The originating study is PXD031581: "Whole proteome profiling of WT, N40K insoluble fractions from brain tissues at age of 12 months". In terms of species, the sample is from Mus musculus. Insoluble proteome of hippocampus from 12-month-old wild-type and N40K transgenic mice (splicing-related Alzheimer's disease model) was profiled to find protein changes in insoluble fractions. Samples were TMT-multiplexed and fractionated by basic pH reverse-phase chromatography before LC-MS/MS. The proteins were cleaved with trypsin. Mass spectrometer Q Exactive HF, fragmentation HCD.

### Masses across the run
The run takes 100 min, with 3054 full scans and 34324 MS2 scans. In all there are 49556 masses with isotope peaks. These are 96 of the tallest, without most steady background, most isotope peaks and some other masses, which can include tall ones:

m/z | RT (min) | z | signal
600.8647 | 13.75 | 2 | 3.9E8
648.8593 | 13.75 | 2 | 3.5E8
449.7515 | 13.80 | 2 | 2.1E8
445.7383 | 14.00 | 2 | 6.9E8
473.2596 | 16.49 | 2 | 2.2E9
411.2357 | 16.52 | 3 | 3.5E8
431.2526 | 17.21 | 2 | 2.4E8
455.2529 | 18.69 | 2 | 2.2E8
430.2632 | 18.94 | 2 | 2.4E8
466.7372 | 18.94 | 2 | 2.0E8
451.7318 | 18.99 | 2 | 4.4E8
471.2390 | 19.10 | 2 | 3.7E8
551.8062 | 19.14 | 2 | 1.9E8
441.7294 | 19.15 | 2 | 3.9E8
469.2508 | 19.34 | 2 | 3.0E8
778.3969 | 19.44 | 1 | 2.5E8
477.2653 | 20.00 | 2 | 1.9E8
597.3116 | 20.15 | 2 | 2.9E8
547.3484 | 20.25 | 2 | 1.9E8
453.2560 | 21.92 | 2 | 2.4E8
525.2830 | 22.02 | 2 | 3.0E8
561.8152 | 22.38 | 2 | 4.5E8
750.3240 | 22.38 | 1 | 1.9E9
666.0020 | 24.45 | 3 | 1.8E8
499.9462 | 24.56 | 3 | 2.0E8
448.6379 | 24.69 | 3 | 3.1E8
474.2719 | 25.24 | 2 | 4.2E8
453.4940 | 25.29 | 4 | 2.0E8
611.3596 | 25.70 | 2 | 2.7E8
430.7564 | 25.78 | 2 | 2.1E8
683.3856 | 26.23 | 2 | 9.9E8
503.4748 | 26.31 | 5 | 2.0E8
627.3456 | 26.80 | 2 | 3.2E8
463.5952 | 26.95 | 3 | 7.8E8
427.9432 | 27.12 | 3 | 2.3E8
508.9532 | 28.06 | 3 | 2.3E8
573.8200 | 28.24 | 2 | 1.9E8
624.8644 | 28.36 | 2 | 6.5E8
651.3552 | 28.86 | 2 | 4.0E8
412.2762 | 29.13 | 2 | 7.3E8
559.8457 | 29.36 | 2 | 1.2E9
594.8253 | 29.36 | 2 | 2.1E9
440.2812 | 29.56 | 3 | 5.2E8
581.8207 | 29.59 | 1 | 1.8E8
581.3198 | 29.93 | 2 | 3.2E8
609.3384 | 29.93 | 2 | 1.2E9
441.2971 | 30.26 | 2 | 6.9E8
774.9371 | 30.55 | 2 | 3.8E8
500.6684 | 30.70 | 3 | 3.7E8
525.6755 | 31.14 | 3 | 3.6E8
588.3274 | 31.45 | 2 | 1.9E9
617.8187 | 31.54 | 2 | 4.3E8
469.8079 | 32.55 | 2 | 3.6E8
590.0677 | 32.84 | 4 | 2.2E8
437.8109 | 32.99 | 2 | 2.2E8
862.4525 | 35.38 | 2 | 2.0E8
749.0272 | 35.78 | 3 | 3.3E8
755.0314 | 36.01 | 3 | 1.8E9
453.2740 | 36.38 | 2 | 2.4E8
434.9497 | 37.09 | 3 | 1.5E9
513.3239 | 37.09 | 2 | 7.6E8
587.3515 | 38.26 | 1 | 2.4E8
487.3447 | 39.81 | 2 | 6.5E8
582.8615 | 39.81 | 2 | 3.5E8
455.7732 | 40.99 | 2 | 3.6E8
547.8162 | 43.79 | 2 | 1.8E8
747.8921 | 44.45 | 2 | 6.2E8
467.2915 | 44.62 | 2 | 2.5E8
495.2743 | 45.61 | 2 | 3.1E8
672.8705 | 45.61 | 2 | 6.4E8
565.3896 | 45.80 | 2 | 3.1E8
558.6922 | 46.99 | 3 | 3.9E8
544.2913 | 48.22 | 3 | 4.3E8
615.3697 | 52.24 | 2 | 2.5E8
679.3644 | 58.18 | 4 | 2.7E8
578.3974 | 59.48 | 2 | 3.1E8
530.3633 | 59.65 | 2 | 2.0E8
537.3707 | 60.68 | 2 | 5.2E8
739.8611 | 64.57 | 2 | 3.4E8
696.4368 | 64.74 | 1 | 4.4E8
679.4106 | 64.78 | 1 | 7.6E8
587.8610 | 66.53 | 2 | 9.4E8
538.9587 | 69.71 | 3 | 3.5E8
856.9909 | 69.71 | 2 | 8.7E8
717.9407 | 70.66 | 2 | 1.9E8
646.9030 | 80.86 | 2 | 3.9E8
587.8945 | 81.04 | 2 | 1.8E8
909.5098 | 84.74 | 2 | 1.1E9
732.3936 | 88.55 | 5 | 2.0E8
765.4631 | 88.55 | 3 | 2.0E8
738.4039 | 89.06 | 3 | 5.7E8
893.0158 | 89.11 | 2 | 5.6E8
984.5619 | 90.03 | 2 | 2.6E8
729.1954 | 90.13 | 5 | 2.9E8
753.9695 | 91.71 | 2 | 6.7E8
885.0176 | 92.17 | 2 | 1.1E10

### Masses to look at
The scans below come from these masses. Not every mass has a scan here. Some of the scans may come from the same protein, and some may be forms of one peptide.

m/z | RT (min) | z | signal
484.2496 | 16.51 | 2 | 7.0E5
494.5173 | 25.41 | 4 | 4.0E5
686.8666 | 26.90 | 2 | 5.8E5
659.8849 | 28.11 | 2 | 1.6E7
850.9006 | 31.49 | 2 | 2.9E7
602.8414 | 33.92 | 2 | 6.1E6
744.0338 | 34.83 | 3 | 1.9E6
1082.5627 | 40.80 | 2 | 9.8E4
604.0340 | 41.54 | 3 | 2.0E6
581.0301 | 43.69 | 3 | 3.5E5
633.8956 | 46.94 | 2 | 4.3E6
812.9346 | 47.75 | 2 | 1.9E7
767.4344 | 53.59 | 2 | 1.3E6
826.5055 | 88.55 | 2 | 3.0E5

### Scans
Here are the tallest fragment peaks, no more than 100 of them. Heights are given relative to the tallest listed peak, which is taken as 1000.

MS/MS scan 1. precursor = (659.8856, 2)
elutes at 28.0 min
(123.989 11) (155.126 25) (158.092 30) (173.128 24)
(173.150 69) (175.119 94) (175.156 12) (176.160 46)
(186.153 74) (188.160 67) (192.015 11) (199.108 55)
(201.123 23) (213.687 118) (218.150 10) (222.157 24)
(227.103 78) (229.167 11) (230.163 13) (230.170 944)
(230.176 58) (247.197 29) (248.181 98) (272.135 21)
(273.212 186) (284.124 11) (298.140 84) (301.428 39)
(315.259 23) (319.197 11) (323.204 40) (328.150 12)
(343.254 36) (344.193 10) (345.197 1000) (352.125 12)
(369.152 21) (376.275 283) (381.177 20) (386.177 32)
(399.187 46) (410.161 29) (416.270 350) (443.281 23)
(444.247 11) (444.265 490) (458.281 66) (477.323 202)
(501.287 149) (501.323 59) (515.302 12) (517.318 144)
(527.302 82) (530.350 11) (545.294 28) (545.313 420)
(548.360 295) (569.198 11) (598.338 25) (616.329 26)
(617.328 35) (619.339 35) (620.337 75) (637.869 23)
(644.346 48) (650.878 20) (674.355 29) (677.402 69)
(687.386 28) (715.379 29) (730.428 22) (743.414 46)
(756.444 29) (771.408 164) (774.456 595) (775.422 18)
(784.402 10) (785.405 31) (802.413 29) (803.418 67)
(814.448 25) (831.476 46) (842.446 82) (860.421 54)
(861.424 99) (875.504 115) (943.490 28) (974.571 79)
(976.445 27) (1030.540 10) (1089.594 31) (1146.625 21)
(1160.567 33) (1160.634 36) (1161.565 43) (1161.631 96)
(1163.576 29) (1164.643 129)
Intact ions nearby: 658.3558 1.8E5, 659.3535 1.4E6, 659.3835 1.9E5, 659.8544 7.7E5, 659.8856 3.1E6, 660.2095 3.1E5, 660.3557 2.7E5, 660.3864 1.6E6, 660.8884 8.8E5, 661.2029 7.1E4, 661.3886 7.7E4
Interpretation: (tmt)-DVTPEATK(tmt)
Confidence: 99%
Competing matches: none
From: Gephyrin (Gphn, Q8BUV3)
Peak labels: y1 376.28, y2 477.32, y3 548.36, y4 677.40, y5 774.46, y6 875.50, y7 974.57, b1 345.20, b2 444.27, b3 545.31, b5 771.41, b6 842.45, b7 943.49, y3-H2O 530.35, y5-H2O 756.44, b3-H2O 527.30, a2 416.27, a3 517.32, a5 743.41, a6 814.45, precursor-H2O++ 650.88, VT-CO internal 173.13, TP internal 199.11, VT internal 201.12, PE internal 227.10, PEA internal 298.14, TPE internal 328.15, TPEA internal 399.19, cleaved tag 230.17
Another precursor seems to contribute: (tmt)-LDGEASINNR (2+), giving y1 175.12, b2 458.28, b3 515.30, b4 644.35, y6 674.36, b5 715.38, b6 802.41, y8 860.42

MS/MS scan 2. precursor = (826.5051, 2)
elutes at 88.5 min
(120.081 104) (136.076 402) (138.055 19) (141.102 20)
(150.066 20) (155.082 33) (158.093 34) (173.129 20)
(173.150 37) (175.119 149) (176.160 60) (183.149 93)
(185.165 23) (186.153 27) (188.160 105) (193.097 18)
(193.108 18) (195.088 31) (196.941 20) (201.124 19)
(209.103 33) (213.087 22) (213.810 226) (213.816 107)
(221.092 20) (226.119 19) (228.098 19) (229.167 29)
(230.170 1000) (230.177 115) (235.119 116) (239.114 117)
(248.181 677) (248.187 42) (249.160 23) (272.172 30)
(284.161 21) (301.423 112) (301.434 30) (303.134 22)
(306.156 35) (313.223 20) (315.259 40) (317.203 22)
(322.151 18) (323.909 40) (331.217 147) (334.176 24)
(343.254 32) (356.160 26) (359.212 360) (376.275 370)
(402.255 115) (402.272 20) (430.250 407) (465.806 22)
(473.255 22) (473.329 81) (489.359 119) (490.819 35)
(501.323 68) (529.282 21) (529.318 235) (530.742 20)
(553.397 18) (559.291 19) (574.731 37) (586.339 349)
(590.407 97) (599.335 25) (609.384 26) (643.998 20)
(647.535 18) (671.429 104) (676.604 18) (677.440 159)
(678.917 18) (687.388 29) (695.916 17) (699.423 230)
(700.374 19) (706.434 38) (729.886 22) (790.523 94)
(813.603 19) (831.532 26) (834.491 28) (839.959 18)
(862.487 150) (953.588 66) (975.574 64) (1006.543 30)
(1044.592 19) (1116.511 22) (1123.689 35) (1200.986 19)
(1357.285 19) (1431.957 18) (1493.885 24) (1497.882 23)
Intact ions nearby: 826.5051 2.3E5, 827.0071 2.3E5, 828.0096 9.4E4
Interpretation: (tmt)-EAVGIYISTLK(tmt)
Confidence: 99%
Competing matches: none
From: Activator of 90 kDa heat shock protein ATPase homolog 1 (Ahsa1, Q8BK64)
Peak labels: y1 376.28, y2 489.36, y3 590.41, y4 677.44, y5 790.52, y6 953.59, y8 1123.69, b1 359.21, b2 430.25, b3 529.32, b4 586.34, b5 699.42, b6 862.49, b7 975.57, b8-H2O 1044.59, a1 331.22, a2 402.26, a3 501.32, a5 671.43, a6 834.49, IS-CO internal 173.13, IS internal 201.12, GIY internal 334.18, imm(Y) 136.08, cleaved tag 230.17

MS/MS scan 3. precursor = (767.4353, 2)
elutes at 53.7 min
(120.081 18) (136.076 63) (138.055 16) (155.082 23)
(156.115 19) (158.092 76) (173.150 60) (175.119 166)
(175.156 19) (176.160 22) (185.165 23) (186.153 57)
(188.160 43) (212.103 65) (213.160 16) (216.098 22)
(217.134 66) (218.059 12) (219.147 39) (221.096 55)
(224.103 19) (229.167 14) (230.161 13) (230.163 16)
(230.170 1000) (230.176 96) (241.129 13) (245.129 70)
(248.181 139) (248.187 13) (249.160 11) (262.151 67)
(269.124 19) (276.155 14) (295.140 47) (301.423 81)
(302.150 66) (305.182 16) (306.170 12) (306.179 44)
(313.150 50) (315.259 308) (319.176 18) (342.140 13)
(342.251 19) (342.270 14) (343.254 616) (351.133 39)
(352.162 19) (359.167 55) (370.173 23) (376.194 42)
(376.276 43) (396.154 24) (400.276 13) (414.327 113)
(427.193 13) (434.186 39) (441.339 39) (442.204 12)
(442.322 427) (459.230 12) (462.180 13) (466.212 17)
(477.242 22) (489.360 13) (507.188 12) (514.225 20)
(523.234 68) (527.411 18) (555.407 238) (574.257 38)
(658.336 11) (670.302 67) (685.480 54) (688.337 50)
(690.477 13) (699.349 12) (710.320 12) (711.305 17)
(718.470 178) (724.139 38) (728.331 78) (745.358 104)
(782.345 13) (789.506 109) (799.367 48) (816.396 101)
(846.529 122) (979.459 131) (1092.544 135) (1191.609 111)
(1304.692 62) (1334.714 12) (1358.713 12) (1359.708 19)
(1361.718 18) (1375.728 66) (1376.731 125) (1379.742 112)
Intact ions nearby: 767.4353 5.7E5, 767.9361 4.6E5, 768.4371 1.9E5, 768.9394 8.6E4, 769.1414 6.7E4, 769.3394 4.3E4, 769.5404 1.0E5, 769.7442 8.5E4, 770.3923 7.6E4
Interpretation: (tmt)-LVIYAGPNTNSR
Confidence: 99%
Competing matches: none
From: HECT domain E3 ubiquitin protein ligase 4 (Hectd4, E9Q2E4)
Peak labels: y1 175.12, y2 262.15, y3 376.19, y4 477.24, y6 688.34, y7 745.36, y8 816.40, y9 979.46, y10 1092.54, y11 1191.61, b1 343.25, b2 442.32, b3 555.41, b4 718.47, b5 789.51, b6 846.53, y1-NH3 158.09, y3-NH3 359.17, y4-H2O 459.23, y5-NH3 574.26, y7-NH3 728.33, y8-NH3 799.37, a1 315.26, a2 414.33, a3 527.41, a4 690.48, GP internal 155.08, VI-CO internal 185.17, PN internal 212.10, VI internal 213.16, NT internal 216.10, GPN internal 269.12, PNT-H2O internal 295.14, PNT internal 313.15, GPNT internal 370.17, PNTN internal 427.19, PNTNS internal 514.23, imm(Y) 136.08, cleaved tag 230.17

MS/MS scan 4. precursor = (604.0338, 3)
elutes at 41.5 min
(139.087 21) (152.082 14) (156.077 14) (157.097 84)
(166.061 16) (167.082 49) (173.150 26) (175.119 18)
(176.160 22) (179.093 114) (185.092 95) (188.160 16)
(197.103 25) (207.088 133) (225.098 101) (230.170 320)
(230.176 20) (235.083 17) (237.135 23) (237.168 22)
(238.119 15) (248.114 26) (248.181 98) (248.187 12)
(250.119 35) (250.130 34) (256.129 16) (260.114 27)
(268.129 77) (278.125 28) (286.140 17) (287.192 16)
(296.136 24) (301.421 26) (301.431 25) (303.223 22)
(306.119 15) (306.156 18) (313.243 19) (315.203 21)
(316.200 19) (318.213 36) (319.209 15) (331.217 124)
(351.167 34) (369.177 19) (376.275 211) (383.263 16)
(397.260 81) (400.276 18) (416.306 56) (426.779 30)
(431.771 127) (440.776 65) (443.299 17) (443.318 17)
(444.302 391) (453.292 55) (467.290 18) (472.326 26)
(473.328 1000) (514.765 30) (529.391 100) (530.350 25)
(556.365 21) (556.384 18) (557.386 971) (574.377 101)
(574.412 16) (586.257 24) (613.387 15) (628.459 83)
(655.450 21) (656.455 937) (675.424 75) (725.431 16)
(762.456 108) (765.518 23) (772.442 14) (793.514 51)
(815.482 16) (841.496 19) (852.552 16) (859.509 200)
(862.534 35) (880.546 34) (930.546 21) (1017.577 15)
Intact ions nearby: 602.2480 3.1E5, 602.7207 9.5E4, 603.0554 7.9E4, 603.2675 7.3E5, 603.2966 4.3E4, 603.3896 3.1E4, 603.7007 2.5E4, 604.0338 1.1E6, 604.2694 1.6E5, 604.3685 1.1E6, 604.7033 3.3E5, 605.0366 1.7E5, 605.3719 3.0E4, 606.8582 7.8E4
Interpretation: (tmt)-TLLVHSAPSTTPK(tmt)
Confidence: 99%
Competing matches: none
From: Spermatogenesis-associated protein 6 (Spata6, Q3U6K5)
Peak labels: y1 376.28, y2 473.33, y2++ 237.17, y3 574.38, y4 675.42, y5 762.46, y6 859.51, y7 930.55, y8 1017.58, b1 331.22, b2 444.30, b3 557.39, b4 656.46, b5 793.51, b5++ 397.26, b6 880.55, b6++ 440.78, y3-H2O 556.37, y6-H2O 841.50, b6-H2O 862.53, b6-H2O++ 431.77, b7-H2O++ 467.29, a1 303.22, a2 416.31, a3 529.39, a4 628.46, a5 765.52, a6 852.55, PS-CO internal 157.10, PS-H2O internal 167.08, PS internal 185.09, HS-CO internal 197.10, HS-H2O internal 207.09, HS internal 225.10, VH internal 237.14, SAP-H2O internal 238.12, SAP internal 256.13, PST-H2O internal 268.13, HSA-H2O internal 278.13, PST internal 286.14, HSA internal 296.14, cleaved tag 230.17

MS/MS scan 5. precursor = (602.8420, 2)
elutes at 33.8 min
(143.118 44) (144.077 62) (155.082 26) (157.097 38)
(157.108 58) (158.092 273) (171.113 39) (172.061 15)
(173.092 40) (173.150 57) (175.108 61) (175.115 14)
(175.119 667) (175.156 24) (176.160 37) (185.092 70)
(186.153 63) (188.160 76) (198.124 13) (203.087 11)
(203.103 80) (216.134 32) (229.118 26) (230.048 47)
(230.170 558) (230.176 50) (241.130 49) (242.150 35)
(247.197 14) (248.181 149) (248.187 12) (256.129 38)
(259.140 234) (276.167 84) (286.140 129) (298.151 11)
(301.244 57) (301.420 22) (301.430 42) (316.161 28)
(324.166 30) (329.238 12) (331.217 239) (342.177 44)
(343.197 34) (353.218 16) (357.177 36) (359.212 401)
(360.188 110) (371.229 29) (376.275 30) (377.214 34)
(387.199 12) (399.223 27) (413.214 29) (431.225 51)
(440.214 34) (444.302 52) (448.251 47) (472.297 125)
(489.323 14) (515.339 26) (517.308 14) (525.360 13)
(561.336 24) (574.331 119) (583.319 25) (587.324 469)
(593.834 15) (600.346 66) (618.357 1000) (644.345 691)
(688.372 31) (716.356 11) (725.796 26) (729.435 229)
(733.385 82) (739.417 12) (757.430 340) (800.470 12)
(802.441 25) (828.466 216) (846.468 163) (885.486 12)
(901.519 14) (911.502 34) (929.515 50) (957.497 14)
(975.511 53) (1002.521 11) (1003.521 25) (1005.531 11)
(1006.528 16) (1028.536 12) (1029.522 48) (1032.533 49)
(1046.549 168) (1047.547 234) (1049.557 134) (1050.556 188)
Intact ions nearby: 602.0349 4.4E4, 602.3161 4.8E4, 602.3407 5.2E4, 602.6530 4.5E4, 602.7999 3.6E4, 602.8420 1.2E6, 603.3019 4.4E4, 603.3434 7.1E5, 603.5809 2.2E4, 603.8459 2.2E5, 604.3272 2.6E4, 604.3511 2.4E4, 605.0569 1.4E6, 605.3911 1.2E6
Interpretation: (tmt)-EIDGIATTR
Confidence: 99%
Competing matches: none
From: Receptor-type tyrosine-protein phosphatase delta (Ptprd, Q64487)
Peak labels: y1 175.12, y2 276.17, y3 377.21, y4 448.25, y5 561.34, y6 618.36, y7 733.39, y8 846.47, b1 359.21, b2 472.30, b3 587.32, b4 644.35, b5 757.43, b6 828.47, b7 929.52, y1-H2O 157.11, y1-NH3 158.09, y2-NH3 259.14, y3-NH3 360.19, y4-NH3 431.23, y6-H2O 600.35, y7-NH3 716.36, b5-H2O 739.42, b7-H2O 911.50, a1 331.22, a2 444.30, a5 729.44, a6 800.47, a7 901.52, precursor-H2O++ 593.83, GI-CO internal 143.12, AT-H2O internal 155.08, GI internal 171.11, AT internal 173.09, TT-CO internal 175.11, TT-H2O internal 185.09, TT internal 203.10, ID internal 229.12, GIA internal 242.15, IDG internal 286.14, GIAT internal 343.20, DGIA internal 357.18, IDGI internal 399.22, cleaved tag 230.17

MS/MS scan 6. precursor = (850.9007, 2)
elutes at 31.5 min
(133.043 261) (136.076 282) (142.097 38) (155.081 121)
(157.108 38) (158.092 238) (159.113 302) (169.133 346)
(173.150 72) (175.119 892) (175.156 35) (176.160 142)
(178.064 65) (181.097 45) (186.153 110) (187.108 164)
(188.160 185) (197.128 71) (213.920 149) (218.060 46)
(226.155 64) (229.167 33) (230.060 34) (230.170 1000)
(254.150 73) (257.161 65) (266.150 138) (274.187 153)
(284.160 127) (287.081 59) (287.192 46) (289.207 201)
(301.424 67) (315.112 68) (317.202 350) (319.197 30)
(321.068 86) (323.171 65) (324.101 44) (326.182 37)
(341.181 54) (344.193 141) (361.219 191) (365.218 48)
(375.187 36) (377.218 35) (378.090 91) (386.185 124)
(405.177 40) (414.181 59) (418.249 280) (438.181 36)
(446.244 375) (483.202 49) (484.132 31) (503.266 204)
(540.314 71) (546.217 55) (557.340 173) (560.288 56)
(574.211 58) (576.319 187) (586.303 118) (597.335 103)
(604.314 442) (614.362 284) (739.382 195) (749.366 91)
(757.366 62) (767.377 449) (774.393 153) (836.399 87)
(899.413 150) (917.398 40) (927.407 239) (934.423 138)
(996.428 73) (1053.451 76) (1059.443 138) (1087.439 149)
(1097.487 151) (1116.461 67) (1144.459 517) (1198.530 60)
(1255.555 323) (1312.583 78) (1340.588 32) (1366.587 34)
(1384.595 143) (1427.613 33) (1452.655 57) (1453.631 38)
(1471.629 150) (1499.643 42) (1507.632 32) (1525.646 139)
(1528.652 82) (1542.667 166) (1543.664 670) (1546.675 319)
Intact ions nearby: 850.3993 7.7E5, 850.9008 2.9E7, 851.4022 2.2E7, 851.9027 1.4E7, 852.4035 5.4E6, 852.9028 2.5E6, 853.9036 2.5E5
Interpretation: (tmt)-SEGTYC(cam)C(cam)GPVSVR
Confidence: 99%
Competing matches: none
From: Protein-glutamine gamma-glutamyltransferase 2 (Tgm2, P21981)
Peak labels: y1 175.12, y2 274.19, y3 361.22, y5 557.34, y6 614.36, y7 774.39, y8 934.42, y9 1097.49, y10 1198.53, y11 1255.56, y12 1384.60, b1 317.20, b2 446.24, b3 503.27, b4 604.31, b5 767.38, b6 927.41, b7 1087.44, b8 1144.46, b10 1340.59, b11 1427.61, y1-H2O 157.11, y1-NH3 158.09, y2-NH3 257.16, y3-NH3 344.19, y5-NH3 540.31, y6-NH3 597.34, y7-NH3 757.37, y8-NH3 917.40, y12-H2O 1366.59, b4-H2O 586.30, b5-H2O 749.37, a1 289.21, a2 418.25, a4 576.32, a5 739.38, a6 899.41, a7 1059.44, a8 1116.46, a10 1312.58, GP internal 155.08, VS-CO internal 159.11, PV-CO internal 169.13, VS internal 187.11, PV internal 197.13, C(cam)G internal 218.06, GPV internal 254.15, PVS-H2O internal 266.15, PVS internal 284.16, C(cam)GP internal 315.11, C(cam)C(cam) internal 321.07, YC(cam) internal 324.10, GPVS internal 341.18, C(cam)C(cam)G internal 378.09, C(cam)GPV internal 414.18, YC(cam)C(cam) internal 484.13, imm(C(cam)) 133.04, imm(Y) 136.08, cleaved tag 230.17

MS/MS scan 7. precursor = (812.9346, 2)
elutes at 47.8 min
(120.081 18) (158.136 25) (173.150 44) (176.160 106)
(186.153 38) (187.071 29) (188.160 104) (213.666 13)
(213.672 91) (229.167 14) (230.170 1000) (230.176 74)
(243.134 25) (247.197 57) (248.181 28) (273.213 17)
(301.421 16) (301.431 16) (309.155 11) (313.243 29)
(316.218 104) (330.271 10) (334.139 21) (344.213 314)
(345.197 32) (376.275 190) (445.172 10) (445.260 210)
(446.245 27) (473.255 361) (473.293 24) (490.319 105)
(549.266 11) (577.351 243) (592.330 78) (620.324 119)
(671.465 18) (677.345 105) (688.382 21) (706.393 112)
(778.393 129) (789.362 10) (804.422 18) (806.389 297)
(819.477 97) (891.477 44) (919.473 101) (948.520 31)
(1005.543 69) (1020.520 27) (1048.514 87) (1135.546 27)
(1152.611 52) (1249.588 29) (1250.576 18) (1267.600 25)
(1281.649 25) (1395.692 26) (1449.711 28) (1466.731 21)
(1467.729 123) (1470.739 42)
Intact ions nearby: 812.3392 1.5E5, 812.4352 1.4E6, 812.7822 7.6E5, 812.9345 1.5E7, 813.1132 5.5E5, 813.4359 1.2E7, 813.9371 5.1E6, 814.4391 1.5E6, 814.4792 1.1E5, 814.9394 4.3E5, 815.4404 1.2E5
Interpretation: (tmt)-NEFGELESNK(tmt)
Confidence: 99%
Competing matches: none
From: Protein-glutamine gamma-glutamyltransferase 2 (Tgm2, P21981)
Peak labels: y1 376.28, y2 490.32, y3 577.35, y4 706.39, y5 819.48, y6 948.52, y7 1005.54, y8 1152.61, y9 1281.65, b1 344.21, b2 473.26, b3 620.32, b4 677.35, b5 806.39, b6 919.47, b7 1048.51, b8 1135.55, b9 1249.59, y2-NH3 473.29, y4-H2O 688.38, b5-NH3 789.36, a1 316.22, a2 445.26, a3 592.33, a5 778.39, a6 891.48, a7 1020.52, precursor-NH3++ 804.42, GE internal 187.07, EL internal 243.13, EFG internal 334.14, imm(F) 120.08, cleaved tag 230.17

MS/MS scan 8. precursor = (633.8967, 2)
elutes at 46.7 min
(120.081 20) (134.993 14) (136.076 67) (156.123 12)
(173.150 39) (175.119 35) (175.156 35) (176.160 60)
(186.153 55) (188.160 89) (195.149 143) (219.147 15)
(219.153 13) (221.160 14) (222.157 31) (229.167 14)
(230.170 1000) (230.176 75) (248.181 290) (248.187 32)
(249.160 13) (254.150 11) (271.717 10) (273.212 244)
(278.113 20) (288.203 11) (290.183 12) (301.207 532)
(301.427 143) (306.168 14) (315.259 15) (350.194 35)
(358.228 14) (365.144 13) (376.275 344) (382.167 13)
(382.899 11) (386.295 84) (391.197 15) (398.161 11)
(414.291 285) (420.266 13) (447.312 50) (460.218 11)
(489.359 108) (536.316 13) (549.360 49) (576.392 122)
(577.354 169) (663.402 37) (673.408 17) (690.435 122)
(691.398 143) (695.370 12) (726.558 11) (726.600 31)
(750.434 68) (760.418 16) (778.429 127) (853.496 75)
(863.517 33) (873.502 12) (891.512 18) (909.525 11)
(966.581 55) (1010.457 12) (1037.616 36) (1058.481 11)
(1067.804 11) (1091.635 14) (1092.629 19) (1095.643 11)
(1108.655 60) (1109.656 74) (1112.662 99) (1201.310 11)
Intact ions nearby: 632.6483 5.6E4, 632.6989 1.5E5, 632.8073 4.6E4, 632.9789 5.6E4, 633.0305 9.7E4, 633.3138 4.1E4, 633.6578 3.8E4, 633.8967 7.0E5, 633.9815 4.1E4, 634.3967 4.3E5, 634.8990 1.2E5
Interpretation: (tmt)-ALYNSIK(tmt)
Confidence: 99%
Competing matches: none
From: PH and SEC7 domain-containing protein 3 (Psd3, Q2PFD7)
Peak labels: y1 376.28, y2 489.36, y3 576.39, y4 690.44, y5 853.50, y6 966.58, b1 301.21, b2 414.29, b3 577.35, b4 691.40, b5 778.43, b6 891.51, y4-NH3 673.41, b5-H2O 760.42, b6-H2O 873.50, a1 273.21, a2 386.30, a3 549.36, a4 663.40, a5 750.43, a6 863.52, YN internal 278.11, YNS internal 365.14, LYN internal 391.20, imm(Y) 136.08, cleaved tag 230.17

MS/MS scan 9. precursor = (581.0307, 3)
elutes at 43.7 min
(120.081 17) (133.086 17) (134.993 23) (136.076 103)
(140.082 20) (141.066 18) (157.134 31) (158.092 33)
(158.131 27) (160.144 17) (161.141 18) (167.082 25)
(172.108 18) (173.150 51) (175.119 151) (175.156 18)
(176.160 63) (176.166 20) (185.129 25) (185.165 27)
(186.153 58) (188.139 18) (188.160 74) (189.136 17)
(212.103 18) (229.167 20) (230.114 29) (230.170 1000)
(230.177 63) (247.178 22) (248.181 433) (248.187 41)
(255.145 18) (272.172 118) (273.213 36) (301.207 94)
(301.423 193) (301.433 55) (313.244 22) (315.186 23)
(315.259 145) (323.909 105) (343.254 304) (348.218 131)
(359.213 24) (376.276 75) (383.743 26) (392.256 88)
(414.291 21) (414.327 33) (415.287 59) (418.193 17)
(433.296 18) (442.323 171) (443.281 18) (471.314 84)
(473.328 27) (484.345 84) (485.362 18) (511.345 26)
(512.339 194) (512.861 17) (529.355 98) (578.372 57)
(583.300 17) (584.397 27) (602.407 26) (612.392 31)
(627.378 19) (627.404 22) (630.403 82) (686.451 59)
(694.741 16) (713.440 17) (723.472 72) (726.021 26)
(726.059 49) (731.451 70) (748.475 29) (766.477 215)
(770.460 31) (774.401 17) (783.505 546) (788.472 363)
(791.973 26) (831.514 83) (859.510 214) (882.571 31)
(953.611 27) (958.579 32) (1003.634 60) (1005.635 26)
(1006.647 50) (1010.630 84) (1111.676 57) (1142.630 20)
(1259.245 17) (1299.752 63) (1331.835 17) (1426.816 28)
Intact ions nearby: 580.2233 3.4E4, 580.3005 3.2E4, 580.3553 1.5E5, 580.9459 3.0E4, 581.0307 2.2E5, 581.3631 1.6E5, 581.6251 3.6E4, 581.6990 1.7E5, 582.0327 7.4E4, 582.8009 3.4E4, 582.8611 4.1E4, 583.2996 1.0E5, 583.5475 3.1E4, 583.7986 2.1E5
Interpretation: (tmt)-LVSTTGAVPGK(tmt)PR
Confidence: 99%
Competing matches: none
From: Receptor-type tyrosine-protein phosphatase delta (Ptprd, Q64487)
Peak labels: y1 175.12, y2 272.17, y4 686.45, y5 783.51, y5++ 392.26, y6 882.57, y7 953.61, y8 1010.63, y9 1111.68, y11 1299.75, b1 343.25, b2 442.32, b3 529.36, b4 630.40, b5 731.45, b6 788.47, b7 859.51, b8 958.58, y1-NH3 158.09, y2-NH3 255.15, y5-NH3 766.48, y5-NH3++ 383.74, b3-H2O 511.35, b4-H2O 612.39, b5-H2O 713.44, b6-H2O 770.46, a1 315.26, a2 414.33, a4 602.41, a7 831.51, TGA-H2O internal 212.10, TGA internal 230.11, GK(tmt) internal 415.29, PGK(tmt) internal 512.34, cleaved tag 230.17

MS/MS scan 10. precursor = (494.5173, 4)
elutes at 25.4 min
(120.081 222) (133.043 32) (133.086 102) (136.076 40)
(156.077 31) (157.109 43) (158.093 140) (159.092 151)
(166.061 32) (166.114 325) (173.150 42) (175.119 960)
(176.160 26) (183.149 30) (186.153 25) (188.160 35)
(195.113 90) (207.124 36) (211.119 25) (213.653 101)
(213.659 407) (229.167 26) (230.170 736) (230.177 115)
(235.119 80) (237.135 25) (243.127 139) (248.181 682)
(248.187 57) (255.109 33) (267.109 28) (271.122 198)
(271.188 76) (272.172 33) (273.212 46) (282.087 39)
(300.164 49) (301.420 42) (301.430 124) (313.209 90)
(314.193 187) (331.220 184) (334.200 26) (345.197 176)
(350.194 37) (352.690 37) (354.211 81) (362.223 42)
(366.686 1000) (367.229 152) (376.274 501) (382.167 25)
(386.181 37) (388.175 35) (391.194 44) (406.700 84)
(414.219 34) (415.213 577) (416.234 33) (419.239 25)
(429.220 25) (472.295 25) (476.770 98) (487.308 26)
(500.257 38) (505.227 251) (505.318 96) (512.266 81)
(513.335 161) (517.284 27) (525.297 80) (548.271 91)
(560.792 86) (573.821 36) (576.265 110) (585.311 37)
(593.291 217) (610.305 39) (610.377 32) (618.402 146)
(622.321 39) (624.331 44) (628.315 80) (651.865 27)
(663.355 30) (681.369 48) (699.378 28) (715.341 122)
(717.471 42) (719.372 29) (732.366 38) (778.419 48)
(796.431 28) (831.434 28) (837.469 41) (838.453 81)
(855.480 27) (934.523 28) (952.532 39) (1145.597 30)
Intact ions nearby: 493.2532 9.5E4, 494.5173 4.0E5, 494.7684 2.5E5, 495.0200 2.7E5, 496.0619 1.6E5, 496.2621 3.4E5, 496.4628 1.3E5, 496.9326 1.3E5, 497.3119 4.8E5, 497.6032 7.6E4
Interpretation: (tmt)-DC(cam)ARPPPPPLQADRR
Confidence: 99%
Competing matches: none
From: HECT domain E3 ubiquitin protein ligase 4 (Hectd4, E9Q2E4)
Peak labels: y1 175.12, y2 331.22, y2++ 166.11, y4 517.28, y7 855.48, y8 952.53, y8++ 476.77, y9++ 525.30, y10++ 573.82, b1 345.20, b2 505.23, b3 576.27, b4 732.37, b4++ 366.69, b5++ 415.21, b7++ 512.27, b8++ 560.79, y1-H2O 157.11, y1-NH3 158.09, y2-H2O 313.21, y2-NH3 314.19, y3-NH3 429.22, y4-NH3 500.26, y5-NH3 628.32, y7-H2O 837.47, y7-NH3 838.45, y7-H2O++ 419.24, y8-H2O 934.52, b4-NH3 715.34, b5-NH3++ 406.70, a3 548.27, PP internal 195.11, C(cam)AR internal 388.18, PPLQAD internal 622.32, PLQADR internal 681.37, imm(C(cam)) 133.04, cleaved tag 230.17

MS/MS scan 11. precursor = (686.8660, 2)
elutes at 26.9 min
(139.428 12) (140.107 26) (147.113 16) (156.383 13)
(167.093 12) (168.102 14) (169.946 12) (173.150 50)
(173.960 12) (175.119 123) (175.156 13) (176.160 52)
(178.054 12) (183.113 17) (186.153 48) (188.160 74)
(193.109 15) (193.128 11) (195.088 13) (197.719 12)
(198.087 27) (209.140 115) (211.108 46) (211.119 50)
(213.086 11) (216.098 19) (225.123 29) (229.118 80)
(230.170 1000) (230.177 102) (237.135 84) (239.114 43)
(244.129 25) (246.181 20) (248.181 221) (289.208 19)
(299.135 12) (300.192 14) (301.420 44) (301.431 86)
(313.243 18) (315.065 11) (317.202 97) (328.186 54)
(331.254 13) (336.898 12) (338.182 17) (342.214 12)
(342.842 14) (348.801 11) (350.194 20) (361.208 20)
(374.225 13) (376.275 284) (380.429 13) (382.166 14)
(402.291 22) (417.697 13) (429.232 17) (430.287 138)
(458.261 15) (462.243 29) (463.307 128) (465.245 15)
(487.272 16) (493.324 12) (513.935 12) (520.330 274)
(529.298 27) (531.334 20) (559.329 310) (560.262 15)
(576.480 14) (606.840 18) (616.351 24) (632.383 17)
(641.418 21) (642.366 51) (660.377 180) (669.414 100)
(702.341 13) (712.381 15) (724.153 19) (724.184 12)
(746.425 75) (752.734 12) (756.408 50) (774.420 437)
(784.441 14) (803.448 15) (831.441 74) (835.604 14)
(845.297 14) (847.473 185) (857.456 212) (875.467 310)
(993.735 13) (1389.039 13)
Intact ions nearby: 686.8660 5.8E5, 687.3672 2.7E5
Interpretation: unknown

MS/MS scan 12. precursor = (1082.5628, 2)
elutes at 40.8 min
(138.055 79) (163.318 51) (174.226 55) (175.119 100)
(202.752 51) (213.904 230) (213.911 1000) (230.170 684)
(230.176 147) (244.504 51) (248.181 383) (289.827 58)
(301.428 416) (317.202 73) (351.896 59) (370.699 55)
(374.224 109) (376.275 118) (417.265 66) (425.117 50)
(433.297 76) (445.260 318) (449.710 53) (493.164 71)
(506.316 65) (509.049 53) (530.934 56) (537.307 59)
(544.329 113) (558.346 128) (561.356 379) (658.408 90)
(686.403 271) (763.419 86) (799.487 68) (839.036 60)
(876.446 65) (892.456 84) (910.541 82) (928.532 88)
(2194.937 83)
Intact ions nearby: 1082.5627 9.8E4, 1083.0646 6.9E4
Interpretation: (tmt)-SGALQIEQSEESDQGK(tmt)
Confidence: 99%
Competing matches: none
From: a variant or close relative of Receptor-type tyrosine-protein phosphatase delta (Ptprd, Q64487)
Peak labels: y1 376.28, y2 433.30, y3 561.36, y5 763.42, y6 892.46, b1 317.20, b2 374.22, b3 445.26, b4 558.35, b5 686.40, b6 799.49, b7 928.53, y3-NH3 544.33, a3 417.27, a5 658.41, cleaved tag 230.17

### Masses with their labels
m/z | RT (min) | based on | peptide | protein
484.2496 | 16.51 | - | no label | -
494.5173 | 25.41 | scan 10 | (tmt)-DC(cam)ARPPPPPLQADRR | Hectd4
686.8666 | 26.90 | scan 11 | no label | -
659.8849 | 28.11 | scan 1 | (tmt)-DVTPEATK(tmt) | Gphn
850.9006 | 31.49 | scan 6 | (tmt)-SEGTYC(cam)C(cam)GPVSVR | Tgm2
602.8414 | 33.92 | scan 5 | (tmt)-EIDGIATTR | Ptprd
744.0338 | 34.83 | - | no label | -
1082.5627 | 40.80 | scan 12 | (tmt)-SGALQIEQSEESDQGK(tmt) | a variant or close relative of Ptprd
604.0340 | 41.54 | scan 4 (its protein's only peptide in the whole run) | (tmt)-TLLVHSAPSTTPK(tmt) | Spata6 (rests on one peptide)
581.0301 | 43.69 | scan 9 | (tmt)-LVSTTGAVPGK(tmt)PR | Ptprd
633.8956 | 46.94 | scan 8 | (tmt)-ALYNSIK(tmt) | Psd3
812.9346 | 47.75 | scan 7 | (tmt)-NEFGELESNK(tmt) | Tgm2
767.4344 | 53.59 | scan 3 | (tmt)-LVIYAGPNTNSR | Hectd4
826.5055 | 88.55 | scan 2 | (tmt)-EAVGIYISTLK(tmt) | Ahsa1

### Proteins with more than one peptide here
- Scans 3 and 10: 2 peptides of HECT domain E3 ubiquitin protein ligase 4 (Hectd4, E9Q2E4). These scans cover residues 1111-1122 and 2344-2358 of its 4418 residues.
- Scans 5, 9 and 12: 3 peptides of Receptor-type tyrosine-protein phosphatase delta (Ptprd, Q64487) or of its close relatives.
- Scans 6 and 7: 2 peptides of Protein-glutamine gamma-glutamyltransferase 2 (Tgm2, P21981). These scans cover residues 318-327 and 365-377 of its 686 residues.